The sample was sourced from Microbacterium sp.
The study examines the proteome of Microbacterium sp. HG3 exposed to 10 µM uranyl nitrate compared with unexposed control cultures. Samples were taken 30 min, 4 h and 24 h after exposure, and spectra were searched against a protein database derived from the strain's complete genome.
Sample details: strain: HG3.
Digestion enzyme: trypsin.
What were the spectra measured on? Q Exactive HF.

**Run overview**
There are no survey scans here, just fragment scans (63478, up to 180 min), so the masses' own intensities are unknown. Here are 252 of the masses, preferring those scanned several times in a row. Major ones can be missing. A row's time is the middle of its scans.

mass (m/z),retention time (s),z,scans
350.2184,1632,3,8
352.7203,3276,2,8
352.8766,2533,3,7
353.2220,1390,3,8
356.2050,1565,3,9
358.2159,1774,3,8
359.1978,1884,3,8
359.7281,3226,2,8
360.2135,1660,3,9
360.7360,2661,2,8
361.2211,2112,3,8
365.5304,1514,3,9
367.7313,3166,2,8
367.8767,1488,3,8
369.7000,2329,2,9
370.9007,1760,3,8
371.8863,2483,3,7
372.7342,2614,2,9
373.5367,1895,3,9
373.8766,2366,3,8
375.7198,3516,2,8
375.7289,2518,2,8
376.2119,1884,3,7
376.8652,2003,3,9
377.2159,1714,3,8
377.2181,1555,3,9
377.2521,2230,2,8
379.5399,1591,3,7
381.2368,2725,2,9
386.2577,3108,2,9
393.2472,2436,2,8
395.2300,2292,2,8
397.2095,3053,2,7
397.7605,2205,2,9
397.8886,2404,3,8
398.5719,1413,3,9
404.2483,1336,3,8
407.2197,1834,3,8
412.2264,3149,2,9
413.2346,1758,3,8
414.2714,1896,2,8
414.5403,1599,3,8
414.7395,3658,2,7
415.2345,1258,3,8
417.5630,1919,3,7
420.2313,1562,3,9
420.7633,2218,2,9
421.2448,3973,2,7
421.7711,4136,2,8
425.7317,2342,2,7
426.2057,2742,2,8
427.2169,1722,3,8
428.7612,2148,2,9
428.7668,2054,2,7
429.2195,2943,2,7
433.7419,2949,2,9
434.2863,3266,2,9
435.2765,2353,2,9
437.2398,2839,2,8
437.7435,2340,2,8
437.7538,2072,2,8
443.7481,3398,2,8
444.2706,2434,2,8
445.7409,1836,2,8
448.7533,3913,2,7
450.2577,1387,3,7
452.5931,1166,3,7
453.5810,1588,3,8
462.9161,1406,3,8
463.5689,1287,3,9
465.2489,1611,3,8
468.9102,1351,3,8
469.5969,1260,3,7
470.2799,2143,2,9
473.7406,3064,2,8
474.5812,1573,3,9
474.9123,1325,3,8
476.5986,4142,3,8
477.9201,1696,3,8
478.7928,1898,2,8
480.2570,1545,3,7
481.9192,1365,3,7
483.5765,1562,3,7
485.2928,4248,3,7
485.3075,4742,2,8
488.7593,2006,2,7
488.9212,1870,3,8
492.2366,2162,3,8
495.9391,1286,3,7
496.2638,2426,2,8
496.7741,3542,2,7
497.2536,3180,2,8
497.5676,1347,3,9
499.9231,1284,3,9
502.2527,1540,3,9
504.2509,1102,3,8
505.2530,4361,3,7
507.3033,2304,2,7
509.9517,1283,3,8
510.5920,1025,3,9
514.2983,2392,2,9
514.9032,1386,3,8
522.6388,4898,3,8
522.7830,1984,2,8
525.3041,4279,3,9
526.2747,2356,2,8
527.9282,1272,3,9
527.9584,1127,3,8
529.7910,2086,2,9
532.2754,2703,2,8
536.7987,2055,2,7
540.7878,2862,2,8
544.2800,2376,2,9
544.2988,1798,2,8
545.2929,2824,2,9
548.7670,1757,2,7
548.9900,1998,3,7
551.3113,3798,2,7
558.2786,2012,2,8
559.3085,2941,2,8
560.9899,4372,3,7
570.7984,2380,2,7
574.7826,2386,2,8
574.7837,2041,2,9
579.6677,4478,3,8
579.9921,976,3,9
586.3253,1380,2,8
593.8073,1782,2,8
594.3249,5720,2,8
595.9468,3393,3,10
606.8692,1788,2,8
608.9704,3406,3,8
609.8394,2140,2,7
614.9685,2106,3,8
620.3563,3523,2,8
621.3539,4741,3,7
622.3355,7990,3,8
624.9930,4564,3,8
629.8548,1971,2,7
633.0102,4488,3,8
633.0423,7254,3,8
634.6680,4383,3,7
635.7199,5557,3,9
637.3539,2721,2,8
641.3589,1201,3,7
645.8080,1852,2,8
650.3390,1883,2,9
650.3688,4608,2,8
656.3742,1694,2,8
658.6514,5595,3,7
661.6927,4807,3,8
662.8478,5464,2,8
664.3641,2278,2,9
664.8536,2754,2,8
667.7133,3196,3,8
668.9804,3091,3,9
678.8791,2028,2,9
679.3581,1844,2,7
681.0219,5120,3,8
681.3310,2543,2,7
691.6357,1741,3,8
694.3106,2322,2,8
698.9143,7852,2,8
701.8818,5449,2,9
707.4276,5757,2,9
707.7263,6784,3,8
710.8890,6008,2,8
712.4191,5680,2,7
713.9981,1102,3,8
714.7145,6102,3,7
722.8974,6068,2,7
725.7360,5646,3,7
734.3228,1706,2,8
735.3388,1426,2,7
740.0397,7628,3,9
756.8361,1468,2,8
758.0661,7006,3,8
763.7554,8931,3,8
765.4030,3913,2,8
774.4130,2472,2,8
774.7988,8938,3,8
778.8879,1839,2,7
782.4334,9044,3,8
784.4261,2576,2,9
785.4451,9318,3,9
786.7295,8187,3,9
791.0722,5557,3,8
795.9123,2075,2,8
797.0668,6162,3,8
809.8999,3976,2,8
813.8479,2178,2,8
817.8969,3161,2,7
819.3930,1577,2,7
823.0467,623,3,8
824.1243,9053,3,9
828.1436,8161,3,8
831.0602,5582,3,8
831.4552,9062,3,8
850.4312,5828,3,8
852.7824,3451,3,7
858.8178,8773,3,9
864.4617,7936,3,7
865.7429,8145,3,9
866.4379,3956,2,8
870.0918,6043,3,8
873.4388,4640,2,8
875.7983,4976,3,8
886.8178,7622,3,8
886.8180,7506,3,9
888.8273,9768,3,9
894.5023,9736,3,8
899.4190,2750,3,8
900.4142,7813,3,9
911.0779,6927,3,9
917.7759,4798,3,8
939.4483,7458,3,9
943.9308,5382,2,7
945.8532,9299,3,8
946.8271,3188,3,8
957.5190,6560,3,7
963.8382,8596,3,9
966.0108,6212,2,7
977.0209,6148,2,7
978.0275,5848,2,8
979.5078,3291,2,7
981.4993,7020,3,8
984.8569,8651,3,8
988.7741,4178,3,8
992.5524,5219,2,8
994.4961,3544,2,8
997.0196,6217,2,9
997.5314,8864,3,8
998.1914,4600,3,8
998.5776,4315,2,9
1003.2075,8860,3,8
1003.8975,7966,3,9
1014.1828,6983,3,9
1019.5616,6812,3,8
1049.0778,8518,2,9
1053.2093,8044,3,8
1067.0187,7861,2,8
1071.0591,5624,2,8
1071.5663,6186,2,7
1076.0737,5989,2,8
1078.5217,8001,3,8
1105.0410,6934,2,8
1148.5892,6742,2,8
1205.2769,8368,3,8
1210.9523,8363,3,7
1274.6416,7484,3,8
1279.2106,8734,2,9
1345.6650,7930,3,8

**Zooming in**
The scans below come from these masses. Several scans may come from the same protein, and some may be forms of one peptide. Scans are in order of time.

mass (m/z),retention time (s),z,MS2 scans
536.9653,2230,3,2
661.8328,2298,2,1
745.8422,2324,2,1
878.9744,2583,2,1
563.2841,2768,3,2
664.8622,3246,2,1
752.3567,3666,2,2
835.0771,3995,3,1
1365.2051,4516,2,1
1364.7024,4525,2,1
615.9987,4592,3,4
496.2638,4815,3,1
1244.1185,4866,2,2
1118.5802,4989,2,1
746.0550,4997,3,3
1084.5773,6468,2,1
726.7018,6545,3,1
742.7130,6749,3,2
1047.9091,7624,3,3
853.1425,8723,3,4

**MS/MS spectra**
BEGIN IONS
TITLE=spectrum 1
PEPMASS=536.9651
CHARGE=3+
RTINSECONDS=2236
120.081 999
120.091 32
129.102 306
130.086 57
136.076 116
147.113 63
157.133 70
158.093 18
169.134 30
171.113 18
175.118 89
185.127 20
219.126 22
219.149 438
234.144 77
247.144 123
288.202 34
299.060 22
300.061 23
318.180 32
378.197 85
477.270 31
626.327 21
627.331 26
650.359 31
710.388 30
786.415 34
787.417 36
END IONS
Peaks accounted for:
* 147.11 = y1 +K
* 234.14 = y2 +S
* 378.20 = y4 +GS
* 477.27 = y5 +V
* 247.14 = b2 +FV
* 318.18 = b3 +A
* 129.10 = y1-18
* 130.09 = y1-17
* 219.15 = a2
* 157.13 = int AL-28
* 171.11 = int VA
* 185.13 = int AL
* 120.08 = imm(F)
Top hit: FVALPRPDHVVGSSK (high)
From: Ppx/GppA phosphatase N-terminal domain-containing protein (MLI01_28820, A0A4Y4BD71, Microbacterium maritypicum)

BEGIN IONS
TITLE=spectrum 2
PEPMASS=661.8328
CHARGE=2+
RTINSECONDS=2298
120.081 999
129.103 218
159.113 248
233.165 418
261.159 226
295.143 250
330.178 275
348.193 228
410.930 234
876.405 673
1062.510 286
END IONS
Peaks accounted for:
* 876.41 = y10
* 1062.51 = y12 +SV
* 261.16 = b2 +LF
* 348.19 = b3 +S
* 129.10 = y1-18
* 330.18 = b3-18
* 233.17 = a2
* 120.08 = imm(F)
Top hit: LFSVGAGASEEGAK (low)

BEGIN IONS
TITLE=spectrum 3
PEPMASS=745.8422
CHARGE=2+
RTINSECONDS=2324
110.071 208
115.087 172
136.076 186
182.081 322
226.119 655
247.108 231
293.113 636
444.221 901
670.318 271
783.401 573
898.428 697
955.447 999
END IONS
Peaks accounted for:
* 182.08 = y1 +Y
* 444.22 = b4
* 670.32 = b6 +PE
* 783.40 = b7 +L
* 898.43 = b8 +D
* 955.45 = b9 +G
* 293.11 = y2-18
* 226.12 = int PQ
* 136.08 = imm(Y)
Top hit: RSAEPELDGPQEY (very high)
From: Pyridoxamine 5'-phosphate oxidase (MLI01_04310, A0A4Y4B1Q8, Microbacterium maritypicum)

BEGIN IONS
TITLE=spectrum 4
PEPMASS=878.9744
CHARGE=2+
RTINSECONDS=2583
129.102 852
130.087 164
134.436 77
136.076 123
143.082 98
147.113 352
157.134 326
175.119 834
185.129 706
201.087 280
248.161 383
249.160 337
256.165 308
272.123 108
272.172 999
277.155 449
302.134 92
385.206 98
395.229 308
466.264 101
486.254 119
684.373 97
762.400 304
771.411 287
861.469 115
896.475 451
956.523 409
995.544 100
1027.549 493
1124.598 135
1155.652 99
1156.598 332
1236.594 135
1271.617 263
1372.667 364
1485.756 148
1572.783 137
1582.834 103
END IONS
Peaks accounted for:
* 175.12 = y1 +R
* 896.48 = y7
* 995.54 = y8 +V
* 1124.60 = y9 +E
* 277.16 = b2 +LY
* 762.40 = b6
* 861.47 = b7 +V
* 1582.83 = b13
* 1236.59 = y10-17
* 249.16 = a2
* 136.08 = imm(Y)
Top hit: LYVKEEVPFYTGRR (high)
Probably mixed in: IAAETDEAGKSAFAFTK (2+), giving y1 147.11, b2 185.13, y2 248.16, b3 256.17, b4 385.21, y3 395.23, y4 466.26, b5 486.25, y6 684.37, y9 956.52, y11 1156.60

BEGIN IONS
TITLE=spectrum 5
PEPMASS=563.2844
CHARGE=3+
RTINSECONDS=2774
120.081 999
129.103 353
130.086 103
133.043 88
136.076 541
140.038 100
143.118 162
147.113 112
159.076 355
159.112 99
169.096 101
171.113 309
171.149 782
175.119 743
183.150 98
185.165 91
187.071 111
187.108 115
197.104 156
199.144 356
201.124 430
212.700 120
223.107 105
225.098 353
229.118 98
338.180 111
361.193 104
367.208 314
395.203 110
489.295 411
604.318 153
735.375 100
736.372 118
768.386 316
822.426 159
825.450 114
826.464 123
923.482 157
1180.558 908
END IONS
Peaks accounted for:
* 175.12 = y1 +R
* 361.19 = y2 +W
* 489.30 = y3 +K
* 604.32 = y4 +D
* 822.43 = y6 +AF
* 923.48 = y7 +T
* 1180.56 = y9 +PC[+57.0215]
* 171.11 = b2 +LG
* 143.12 = a2
* 197.10 = int SH-28
* 201.12 = int LS
* 225.10 = int SH
* 338.18 = int LSH
* 395.20 = int GLSH
* 120.08 = imm(F)
* 133.04 = imm(C(cam))
Top hit: LGLSHPC[+57.0215]TAFDKWR (very high)
From: Alanine racemase (NMQ05_05570, A0ACD4B9L0, Microbacterium maritypicum)

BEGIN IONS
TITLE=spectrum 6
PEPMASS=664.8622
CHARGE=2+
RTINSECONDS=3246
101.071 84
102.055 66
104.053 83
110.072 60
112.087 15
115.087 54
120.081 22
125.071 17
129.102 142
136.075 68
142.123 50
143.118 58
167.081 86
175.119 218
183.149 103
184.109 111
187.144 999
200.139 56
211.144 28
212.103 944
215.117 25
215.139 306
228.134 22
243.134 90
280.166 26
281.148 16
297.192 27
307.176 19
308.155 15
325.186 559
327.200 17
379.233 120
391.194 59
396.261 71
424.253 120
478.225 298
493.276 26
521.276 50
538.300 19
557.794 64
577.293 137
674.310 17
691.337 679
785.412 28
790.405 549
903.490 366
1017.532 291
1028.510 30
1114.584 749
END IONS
Peaks accounted for:
* 175.12 = y1 +R
* 391.19 = y3 +SE
* 478.23 = y4 +S
* 577.29 = y5 +V
* 691.34 = y6 +N
* 790.41 = y7 +V
* 903.49 = y8 +L
* 1017.53 = y9 +N
* 1114.58 = y10 +P
* 557.79 = y10^2
* 215.14 = b2 +TI
* 674.31 = y6-17
* 187.14 = a2
* 183.15 = int IP-28
* 184.11 = int PN-28
* 200.14 = int NL-28
* 211.14 = int IP
* 212.10 = int PN
* 228.13 = int NL
* 325.19 = int IPN
* 327.20 = int NLV
* 424.25 = int PNLV
* 538.30 = int PNLVN
* 102.06 = imm(E)
* 112.09 = imm(R-17)
Top hit: TIPNLVNVSSER (very high)

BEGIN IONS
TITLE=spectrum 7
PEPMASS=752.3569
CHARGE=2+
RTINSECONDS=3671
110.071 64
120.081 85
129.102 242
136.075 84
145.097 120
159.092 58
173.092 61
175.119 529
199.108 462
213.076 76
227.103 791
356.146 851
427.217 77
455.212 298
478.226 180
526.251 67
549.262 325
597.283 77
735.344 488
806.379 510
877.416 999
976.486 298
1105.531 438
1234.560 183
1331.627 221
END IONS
Peaks accounted for:
* 175.12 = y1 +R
* 478.23 = y4 +STD
* 549.26 = y5 +A
* 735.34 = y6 +W
* 806.38 = y7 +A
* 877.42 = y8 +A
* 976.49 = y9 +V
* 1105.53 = y10 +E
* 1234.56 = y11 +E
* 1331.63 = y12 +P
* 173.09 = b2 +AT
* 145.10 = a2
* 199.11 = int TP
* 227.10 = int PE
* 356.15 = int PEE
* 455.21 = int PEEV
* 526.25 = int PEEVA
* 159.09 = imm(W)
Top hit: ATPEEVAAWASTDR (very high)

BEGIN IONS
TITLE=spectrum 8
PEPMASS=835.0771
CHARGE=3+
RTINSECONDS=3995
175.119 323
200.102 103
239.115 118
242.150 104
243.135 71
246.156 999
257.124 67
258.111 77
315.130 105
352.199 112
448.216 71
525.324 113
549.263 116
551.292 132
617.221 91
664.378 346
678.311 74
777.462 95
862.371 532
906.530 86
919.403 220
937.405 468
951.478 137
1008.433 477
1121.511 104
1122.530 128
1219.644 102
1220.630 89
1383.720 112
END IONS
Peaks accounted for:
* 175.12 = y1 +R
* 246.16 = y2 +A
* 448.22 = y4 +SD
* 549.26 = y5 +T
* 678.31 = y6 +E
* 937.41 = y8 +GW[+15.9949]
* 1008.43 = y9 +A
* 1121.51 = y10 +I
* 239.12 = b2 +TH
* 352.20 = b3 +I
* 551.29 = b5 +AQ
* 664.38 = b6 +I
* 777.46 = b7 +L
* 1219.64 = b11
* 862.37 = y7-18
* 919.40 = y8-18
* 200.10 = int AQ
* 242.15 = int QI
* 257.12 = int QQ
* 258.11 = int QE
* 315.13 = int QEG
Top hit: THIAQILQQEGYIAGW[+15.9949]ETSDAR (moderate)
From: Small ribosomal subunit protein uS8 (rpsH, A0A4Y4B6G3, Microbacterium maritypicum), if the peptide is right

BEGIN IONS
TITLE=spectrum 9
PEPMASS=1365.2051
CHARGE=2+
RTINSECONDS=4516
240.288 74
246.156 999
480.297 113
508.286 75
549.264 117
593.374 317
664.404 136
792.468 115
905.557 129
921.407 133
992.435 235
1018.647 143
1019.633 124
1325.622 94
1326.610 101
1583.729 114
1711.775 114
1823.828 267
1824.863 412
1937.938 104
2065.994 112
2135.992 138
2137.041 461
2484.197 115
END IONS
Peaks accounted for:
* 246.16 = y2 +AR
* 549.26 = y5 +TSD
* 921.41 = y8 +GWE
* 992.44 = y9 +A
* 1325.62 = y12 +GYI
* 1583.73 = y14 +Q[+0.9840]E
* 1711.78 = y15 +Q
* 1824.86 = y16 +L
* 1937.94 = y17 +I
* 2065.99 = y18 +Q
* 2137.04 = y19 +A
* 480.30 = b4
* 593.37 = b5 +I
* 664.40 = b6 +A
* 792.47 = b7 +Q
* 905.56 = b8 +I
* 1018.65 = b9 +L
* 2484.20 = b22
Top hit: LKTHIAQILQQ[+0.9840]EGYIAGWETSDAR (low); or LKTHIAQILQ[+0.9840]QEGYIAGWETSDAR (low)
From: Small ribosomal subunit protein uS8 (rpsH, A0A4Y4B6G3, Microbacterium maritypicum)

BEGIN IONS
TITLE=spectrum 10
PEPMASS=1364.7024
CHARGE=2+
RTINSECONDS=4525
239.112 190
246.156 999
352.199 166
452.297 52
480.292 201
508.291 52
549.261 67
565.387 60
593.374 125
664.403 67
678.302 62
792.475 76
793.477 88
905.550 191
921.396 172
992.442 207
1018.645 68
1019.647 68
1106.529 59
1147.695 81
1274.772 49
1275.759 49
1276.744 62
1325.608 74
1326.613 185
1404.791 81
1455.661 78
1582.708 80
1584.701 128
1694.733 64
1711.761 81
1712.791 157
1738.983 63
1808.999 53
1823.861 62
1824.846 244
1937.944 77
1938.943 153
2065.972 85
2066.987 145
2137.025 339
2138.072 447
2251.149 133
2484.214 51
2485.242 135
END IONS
Peaks accounted for:
* 246.16 = y2 +AR
* 549.26 = y5 +TSD
* 678.30 = y6 +E
* 921.40 = y8 +GW
* 992.44 = y9 +A
* 1325.61 = y12 +GYI
* 1582.71 = y14 +QE
* 1823.86 = y16 +LQ
* 480.29 = b4
* 593.37 = b5 +I
* 664.40 = b6 +A
* 792.48 = b7 +Q
* 905.55 = b8 +I
* 1018.65 = b9 +L
* 1274.77 = b11 +QQ
* 452.30 = a4
* 239.11 = int TH
* 352.20 = int THI
* 1019.65 = b9 isotope
Top hit: LKTHIAQILQQEGYIAGWETSDAR (very high)
From: Small ribosomal subunit protein uS8 (rpsH, A0A4Y4B6G3, Microbacterium maritypicum)

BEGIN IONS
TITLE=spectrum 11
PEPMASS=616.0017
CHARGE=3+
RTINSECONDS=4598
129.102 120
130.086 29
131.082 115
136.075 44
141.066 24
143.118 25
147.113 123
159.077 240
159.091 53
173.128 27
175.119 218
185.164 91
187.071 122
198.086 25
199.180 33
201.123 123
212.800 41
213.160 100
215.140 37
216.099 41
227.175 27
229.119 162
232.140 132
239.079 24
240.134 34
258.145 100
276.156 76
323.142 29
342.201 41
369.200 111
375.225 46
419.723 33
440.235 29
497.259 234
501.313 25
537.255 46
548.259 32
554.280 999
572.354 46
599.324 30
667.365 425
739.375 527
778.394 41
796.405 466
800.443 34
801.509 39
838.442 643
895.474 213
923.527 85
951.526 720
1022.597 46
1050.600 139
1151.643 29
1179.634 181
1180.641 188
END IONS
Peaks accounted for:
* 175.12 = y1 +R
* 232.14 = y2 +G
* 369.20 = y3 +H
* 440.24 = y4 +A
* 497.26 = y5 +G
* 554.28 = y6 +G
* 667.37 = y7 +L
* 796.41 = y8 +E
* 895.47 = y9 +V
* 187.07 = b2 +DA
* 739.38 = b7
* 838.44 = b8 +V
* 419.72 = b8^2
* 951.53 = b9 +L
* 1050.60 = b10 +V
* 1179.63 = b11 +E
* 537.26 = y6-17
* 778.39 = y8-18
* 159.08 = a2
* 923.53 = a9
* 1022.60 = a10
* 1151.64 = a11
* 185.16 = int VL-28
* 201.12 = int LD-28
* 213.16 = int VL
* 229.12 = int LD
* 342.20 = int LVE
* 1180.64 = b11 isotope
Top hit: DAARPLDVLVELGGAHGR (very high)
From: Alanine racemase (NMQ05_05570, A0ACD4B9L0, Microbacterium maritypicum)

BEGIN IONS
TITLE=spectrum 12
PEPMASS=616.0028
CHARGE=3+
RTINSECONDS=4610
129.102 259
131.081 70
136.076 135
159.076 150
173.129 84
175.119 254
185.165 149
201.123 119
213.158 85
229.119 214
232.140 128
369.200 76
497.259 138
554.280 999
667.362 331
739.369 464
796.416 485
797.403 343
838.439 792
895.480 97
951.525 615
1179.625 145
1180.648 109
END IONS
Same precursor as scan 11 and at about the same time. Recurring here: that scan's y1, y2, y3, y5, y6, y7, y8 and y9.
Peaks accounted for:
* 175.12 = y1 +R
* 232.14 = y2 +G
* 369.20 = y3 +H
* 497.26 = y5 +GA
* 554.28 = y6 +G
* 667.36 = y7 +L
* 796.42 = y8 +E
* 895.48 = y9 +V
* 739.37 = b7
* 838.44 = b8 +V
* 951.53 = b9 +L
* 1179.63 = b11 +VE
* 159.08 = a2
* 185.17 = int VL-28
* 201.12 = int LD-28
* 213.16 = int VL
* 229.12 = int LD
Top hit: DAARPLDVLVELGGAHGR (very high)
From: Alanine racemase (NMQ05_05570, A0ACD4B9L0, Microbacterium maritypicum)

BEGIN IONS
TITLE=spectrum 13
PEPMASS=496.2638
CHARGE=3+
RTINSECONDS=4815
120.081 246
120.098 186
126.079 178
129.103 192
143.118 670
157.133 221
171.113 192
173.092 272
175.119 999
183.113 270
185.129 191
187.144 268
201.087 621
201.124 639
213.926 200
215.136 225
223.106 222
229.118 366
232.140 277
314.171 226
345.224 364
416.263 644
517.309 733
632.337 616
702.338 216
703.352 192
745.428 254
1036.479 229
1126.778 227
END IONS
Peaks accounted for:
* 175.12 = y1 +R
* 232.14 = y2 +G
* 345.22 = y3 +L
* 416.26 = y4 +A
* 517.31 = y5 +T
* 632.34 = y6 +D
* 229.12 = b2 +VE
* 201.12 = a2
* 143.12 = int LG-28
* 157.13 = int LA-28
* 171.11 = int LG
* 173.09 = int TA
* 185.13 = int LA
* 201.09 = int EA
* 314.17 = int AEL
Top hit: VEAELAELDTALGR (very high)

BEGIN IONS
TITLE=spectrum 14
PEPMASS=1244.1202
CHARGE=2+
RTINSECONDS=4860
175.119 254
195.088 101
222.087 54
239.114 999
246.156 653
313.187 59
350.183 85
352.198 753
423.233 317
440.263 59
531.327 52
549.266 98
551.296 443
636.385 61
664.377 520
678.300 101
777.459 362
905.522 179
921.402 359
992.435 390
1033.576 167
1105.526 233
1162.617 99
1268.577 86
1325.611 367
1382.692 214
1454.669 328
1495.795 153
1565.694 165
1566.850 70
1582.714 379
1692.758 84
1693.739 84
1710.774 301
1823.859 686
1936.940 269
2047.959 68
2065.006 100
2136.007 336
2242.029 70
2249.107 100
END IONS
Compared with scan 10, the neutral mass is about 241.16 Da lighter. Shared peaks include that scan's y2, y5, y6, y8, y9, y12, y14 and y16. Shifted by that mass: scan 10's b6 to 423.23 (b4 here), b7 to 551.30 (b5 here), b8 to 664.38 (b6 here).
Peaks accounted for:
* 175.12 = y1 +R
* 246.16 = y2 +A
* 549.27 = y5 +TSD
* 678.30 = y6 +E
* 921.40 = y8 +GW
* 992.44 = y9 +A
* 1105.53 = y10 +I
* 1268.58 = y11 +Y
* 1325.61 = y12 +G
* 1454.67 = y13 +E
* 1582.71 = y14 +Q
* 1710.77 = y15 +Q
* 1823.86 = y16 +L
* 1936.94 = y17 +I
* 2065.01 = y18 +Q
* 2136.01 = y19 +A
* 2249.11 = y20 +I
* 239.11 = b2 +TH
* 352.20 = b3 +I
* 423.23 = b4 +A
* 551.30 = b5 +Q
* 664.38 = b6 +I
* 777.46 = b7 +L
* 905.52 = b8 +Q
* 1033.58 = b9 +Q
* 1162.62 = b10 +E
* 1382.69 = b12 +GY
* 1495.80 = b13 +I
* 1566.85 = b14 +A
* 1565.69 = y14-17
* 1692.76 = y15-18
* 1693.74 = y15-17
* 2047.96 = y18-17
* 636.39 = a6
* 313.19 = int IAQ
Top hit: THIAQILQQEGYIAGWETSDAR (very high)
From: Small ribosomal subunit protein uS8 (rpsH, A0A4Y4B6G3, Microbacterium maritypicum)

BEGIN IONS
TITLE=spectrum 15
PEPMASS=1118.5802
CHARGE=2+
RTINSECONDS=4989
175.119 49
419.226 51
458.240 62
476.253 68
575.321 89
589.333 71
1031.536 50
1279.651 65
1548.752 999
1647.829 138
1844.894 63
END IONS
Peaks accounted for:
* 1279.65 = y12
* 1548.75 = y15 +PGD
* 1647.83 = y16 +V
* 476.25 = b5
* 589.33 = b6 +L
* 458.24 = b5-18
* 419.23 = int ISAF
Top hit: GISAFLVPGDSESLSFGAPEKK (low)

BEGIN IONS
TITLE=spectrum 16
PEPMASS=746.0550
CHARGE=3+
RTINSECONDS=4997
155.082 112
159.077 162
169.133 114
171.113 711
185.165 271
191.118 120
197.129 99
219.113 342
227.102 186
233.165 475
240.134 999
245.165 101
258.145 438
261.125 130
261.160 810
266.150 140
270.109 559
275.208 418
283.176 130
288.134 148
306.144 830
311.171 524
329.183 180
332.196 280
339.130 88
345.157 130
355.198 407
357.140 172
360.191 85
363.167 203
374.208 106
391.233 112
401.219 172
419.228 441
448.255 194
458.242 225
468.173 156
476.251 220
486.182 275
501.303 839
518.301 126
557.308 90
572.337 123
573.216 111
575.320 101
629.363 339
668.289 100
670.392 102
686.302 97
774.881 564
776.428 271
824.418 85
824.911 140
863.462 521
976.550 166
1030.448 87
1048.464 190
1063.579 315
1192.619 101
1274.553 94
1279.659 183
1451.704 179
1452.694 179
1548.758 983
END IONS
Peaks accounted for:
* 275.21 = y2 +KK
* 501.30 = y4 +PE
* 572.34 = y5 +A
* 629.36 = y6 +G
* 776.43 = y7 +F
* 863.46 = y8 +S
* 976.55 = y9 +L
* 1063.58 = y10 +S
* 1192.62 = y11 +E
* 1279.66 = y12 +S
* 1451.70 = y14 +GD
* 1548.76 = y15 +P
* 774.88 = y15^2
* 824.42 = y16^2 +V
* 171.11 = b2 +GI
* 258.15 = b3 +S
* 329.18 = b4 +A
* 476.25 = b5 +F
* 240.13 = b3-18
* 311.17 = b4-18
* 458.24 = b5-18
* 670.39 = b7-18
* 448.26 = a5
* 155.08 = int PG
* 159.08 = int SA
* 169.13 = int VP-28
* 191.12 = int AF-28
* 197.13 = int VP
* 219.11 = int AF
* 227.10 = int PE
* 233.17 = int FL-28
* 261.16 = int FL
* 270.11 = int PGD
* 288.13 = int SAF-18
* 306.14 = int SAF
* 332.20 = int AFL
* 355.20 = int PEK
* 357.14 = int PGDS
* 363.17 = int SFGA
* 419.23 = int ISAF
* 486.18 = int PGDSE
* 573.22 = int PGDSES
Top hit: GISAFLVPGDSESLSFGAPEKK (very high)

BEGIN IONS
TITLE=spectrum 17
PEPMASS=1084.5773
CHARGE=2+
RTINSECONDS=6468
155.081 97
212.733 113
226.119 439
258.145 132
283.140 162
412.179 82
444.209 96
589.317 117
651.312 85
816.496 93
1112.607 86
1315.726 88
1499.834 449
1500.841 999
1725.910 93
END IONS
Peaks accounted for:
* 589.32 = y5
* 1499.83 = y14
* 258.15 = b3 +SGL
* 444.21 = b5 +EG
* 651.31 = b7-18
* 283.14 = int GPQ
Top hit: SGLEGPQPSSQALTLLAELEK (high)

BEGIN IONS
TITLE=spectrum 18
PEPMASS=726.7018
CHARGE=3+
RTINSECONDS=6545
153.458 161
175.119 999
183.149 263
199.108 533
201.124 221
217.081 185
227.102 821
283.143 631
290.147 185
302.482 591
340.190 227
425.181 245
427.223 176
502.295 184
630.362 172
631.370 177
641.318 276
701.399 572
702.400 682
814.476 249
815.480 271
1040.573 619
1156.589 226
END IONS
Peaks accounted for: -
Top hit: unknown

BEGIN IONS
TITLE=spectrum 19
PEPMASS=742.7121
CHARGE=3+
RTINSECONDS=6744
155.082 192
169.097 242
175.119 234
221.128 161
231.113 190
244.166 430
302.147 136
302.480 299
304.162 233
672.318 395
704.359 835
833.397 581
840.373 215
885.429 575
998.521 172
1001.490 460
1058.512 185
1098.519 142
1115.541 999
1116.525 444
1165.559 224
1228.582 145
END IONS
Peaks accounted for:
* 175.12 = y1 +R
* 304.16 = y2 +E
* 704.36 = y6
* 833.40 = y7 +E
* 1001.49 = y9 +PA
* 1058.51 = y10 +G
* 1115.54 = y11 +G
* 169.10 = b2 +AP
* 672.32 = b6
* 885.43 = b8 +VN
* 998.52 = b9 +I
* 155.08 = int GP
Top hit: APWSVMVNILGGPAEGTIEER (very high)

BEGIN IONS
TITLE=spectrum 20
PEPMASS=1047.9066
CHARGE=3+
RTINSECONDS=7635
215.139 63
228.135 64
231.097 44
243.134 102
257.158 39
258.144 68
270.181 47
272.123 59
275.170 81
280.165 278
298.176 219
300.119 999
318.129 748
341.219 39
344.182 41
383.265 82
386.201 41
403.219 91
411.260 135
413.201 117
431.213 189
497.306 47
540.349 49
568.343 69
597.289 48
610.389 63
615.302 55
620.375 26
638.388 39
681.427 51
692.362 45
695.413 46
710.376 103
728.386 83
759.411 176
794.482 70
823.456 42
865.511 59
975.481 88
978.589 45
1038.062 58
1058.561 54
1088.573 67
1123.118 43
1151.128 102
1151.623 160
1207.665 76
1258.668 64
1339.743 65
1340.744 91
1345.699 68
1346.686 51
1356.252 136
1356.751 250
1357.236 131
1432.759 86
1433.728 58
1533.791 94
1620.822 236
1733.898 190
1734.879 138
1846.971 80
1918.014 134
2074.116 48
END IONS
Peaks accounted for:
* 275.17 = y2 +QK
* 759.41 = y6
* 975.48 = y8 +TD
* 1088.57 = y9 +L
* 1258.67 = y11 +GL
* 1345.70 = y12 +S
* 1432.76 = y13 +S
* 1533.79 = y14 +T
* 1620.82 = y15 +S
* 1733.90 = y16 +L
* 1846.97 = y17 +I
* 1918.01 = y18 +A
* 2074.12 = y20 +GV
* 1151.13 = y23^2 +GGL
* 1207.67 = y24^2 +L
* 1356.25 = y27^2 +PTV
* 318.13 = b3 +STE
* 431.21 = b4 +L
* 728.39 = b7 +PTV
* 257.16 = y2-18
* 258.14 = y2-17
* 386.20 = y3-18
* 300.12 = b3-18
* 413.20 = b4-18
* 710.38 = b7-18
* 823.46 = b8-18
* 403.22 = a4
* 215.14 = int LT
* 228.14 = int LGG
* 231.10 = int TE
* 243.13 = int EL
* 270.18 = int VLG
* 280.17 = int PTV-18
* 298.18 = int PTV
* 341.22 = int LGGL
* 344.18 = int TEL
* 411.26 = int LPTV
* 1151.62 = y23^2 isotope
* 1356.75 = y27^2 isotope
Top hit: STELPTVLGGLGVAILSTSSGLLTDRQAEQK (very high)
From: Small ribosomal subunit protein uS8 (rpsH, A0A4Y4B6G3, Microbacterium maritypicum)

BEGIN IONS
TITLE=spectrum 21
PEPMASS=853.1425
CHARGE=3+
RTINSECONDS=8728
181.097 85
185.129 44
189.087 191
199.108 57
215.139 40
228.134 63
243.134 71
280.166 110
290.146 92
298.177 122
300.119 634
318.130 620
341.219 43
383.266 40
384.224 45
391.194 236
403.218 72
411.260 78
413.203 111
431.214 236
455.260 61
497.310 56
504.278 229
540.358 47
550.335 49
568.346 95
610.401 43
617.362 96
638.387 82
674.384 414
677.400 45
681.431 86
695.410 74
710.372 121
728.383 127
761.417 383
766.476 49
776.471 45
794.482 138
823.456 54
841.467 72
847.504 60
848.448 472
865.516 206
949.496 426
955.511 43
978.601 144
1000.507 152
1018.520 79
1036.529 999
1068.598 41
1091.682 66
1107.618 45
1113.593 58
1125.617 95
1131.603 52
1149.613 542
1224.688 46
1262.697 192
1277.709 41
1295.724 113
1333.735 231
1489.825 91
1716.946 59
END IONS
Against scan 20, the neutral mass is about 584.29 Da lighter. The peaks in common include that scan's b3, b4 and b7. Shifted by that mass: that scan's y8 to 391.19 (y3 here), y9 to 504.28 (y4 here), y11 to 674.38 (y6 here), y12 to 761.42 (y7 here), y13 to 848.45 (y8 here).
Peaks accounted for:
* 290.15 = y2 +DR
* 391.19 = y3 +T
* 504.28 = y4 +L
* 617.36 = y5 +L
* 674.38 = y6 +G
* 761.42 = y7 +S
* 848.45 = y8 +S
* 949.50 = y9 +T
* 1036.53 = y10 +S
* 1149.61 = y11 +L
* 1262.70 = y12 +I
* 1333.74 = y13 +A
* 1489.83 = y15 +GV
* 1716.95 = y18 +GGL
* 189.09 = b2 +ST
* 318.13 = b3 +E
* 431.21 = b4 +L
* 728.38 = b7 +PTV
* 841.47 = b8 +L
* 955.51 = b10 +GG
* 1068.60 = b11 +L
* 1125.62 = b12 +G
* 1224.69 = b13 +V
* 1295.72 = b14 +A
* 1018.52 = y10-18
* 1131.60 = y11-18
* 300.12 = b3-18
* 413.20 = b4-18
* 710.37 = b7-18
* 823.46 = b8-18
* 1277.71 = b14-18
* 403.22 = a4
* 181.10 = int PT-18
* 185.13 = int AI
* 199.11 = int PT
* 215.14 = int LT
* 228.13 = int LGG
* 243.13 = int EL
* 280.17 = int PTV-18
* 298.18 = int PTV
* 341.22 = int LGGL
* 411.26 = int LPTV
Top hit: STELPTVLGGLGVAILSTSSGLLTDR (very high)
From: Small ribosomal subunit protein uS8 (rpsH, A0A4Y4B6G3, Microbacterium maritypicum)

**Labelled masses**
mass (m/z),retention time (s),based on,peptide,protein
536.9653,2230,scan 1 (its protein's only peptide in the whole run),FVALPRPDHVVGSSK,Ppx/GppA phosphatase N-terminal domain-containing protein (A0A4Y4BD71) (rests on one peptide)
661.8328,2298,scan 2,LFSVGAGASEEGAK (uncertain),-
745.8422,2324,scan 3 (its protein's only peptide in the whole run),RSAEPELDGPQEY,Pyridoxamine 5'-phosphate oxidase (A0A4Y4B1Q8) (rests on one peptide)
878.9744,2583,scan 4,LYVKEEVPFYTGRR,-
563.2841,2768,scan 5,LGLSHPC[+57.0215]TAFDKWR,Alanine racemase (A0ACD4B9L0)
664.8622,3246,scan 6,TIPNLVNVSSER,-
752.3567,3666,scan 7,ATPEEVAAWASTDR,-
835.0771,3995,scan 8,THIAQILQQEGYIAGW[+15.9949]ETSDAR (uncertain),"rpsH, if the peptide is right"
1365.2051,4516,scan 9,LKTHIAQILQQ[+0.9840]EGYIAGWETSDAR (site uncertain),rpsH
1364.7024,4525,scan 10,LKTHIAQILQQEGYIAGWETSDAR,rpsH
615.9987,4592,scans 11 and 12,DAARPLDVLVELGGAHGR,Alanine racemase (A0ACD4B9L0)
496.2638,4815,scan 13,VEAELAELDTALGR,-
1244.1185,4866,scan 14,THIAQILQQEGYIAGWETSDAR,rpsH
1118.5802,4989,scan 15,GISAFLVPGDSESLSFGAPEKK (uncertain),-
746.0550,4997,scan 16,GISAFLVPGDSESLSFGAPEKK,-
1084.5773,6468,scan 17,SGLEGPQPSSQALTLLAELEK,-
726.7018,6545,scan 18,unknown,-
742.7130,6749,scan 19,APWSVMVNILGGPAEGTIEER,-
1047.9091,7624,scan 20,STELPTVLGGLGVAILSTSSGLLTDRQAEQK,rpsH
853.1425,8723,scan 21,STELPTVLGGLGVAILSTSSGLLTDR,rpsH

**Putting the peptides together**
- Scans 5, 11 and 12: 2 peptides of Alanine racemase (NMQ05_05570, A0ACD4B9L0, Microbacterium maritypicum). These scans cover residues 158-175 and 369-382 of its 405 residues.
- Scans 9, 10, 14, 20 and 21: 4 peptides of Small ribosomal subunit protein uS8 (rpsH, A0A4Y4B6G3, Microbacterium maritypicum). These scans cover residues 32-55 and 91-121 of its 132 residues. Scan 8 may belong here too.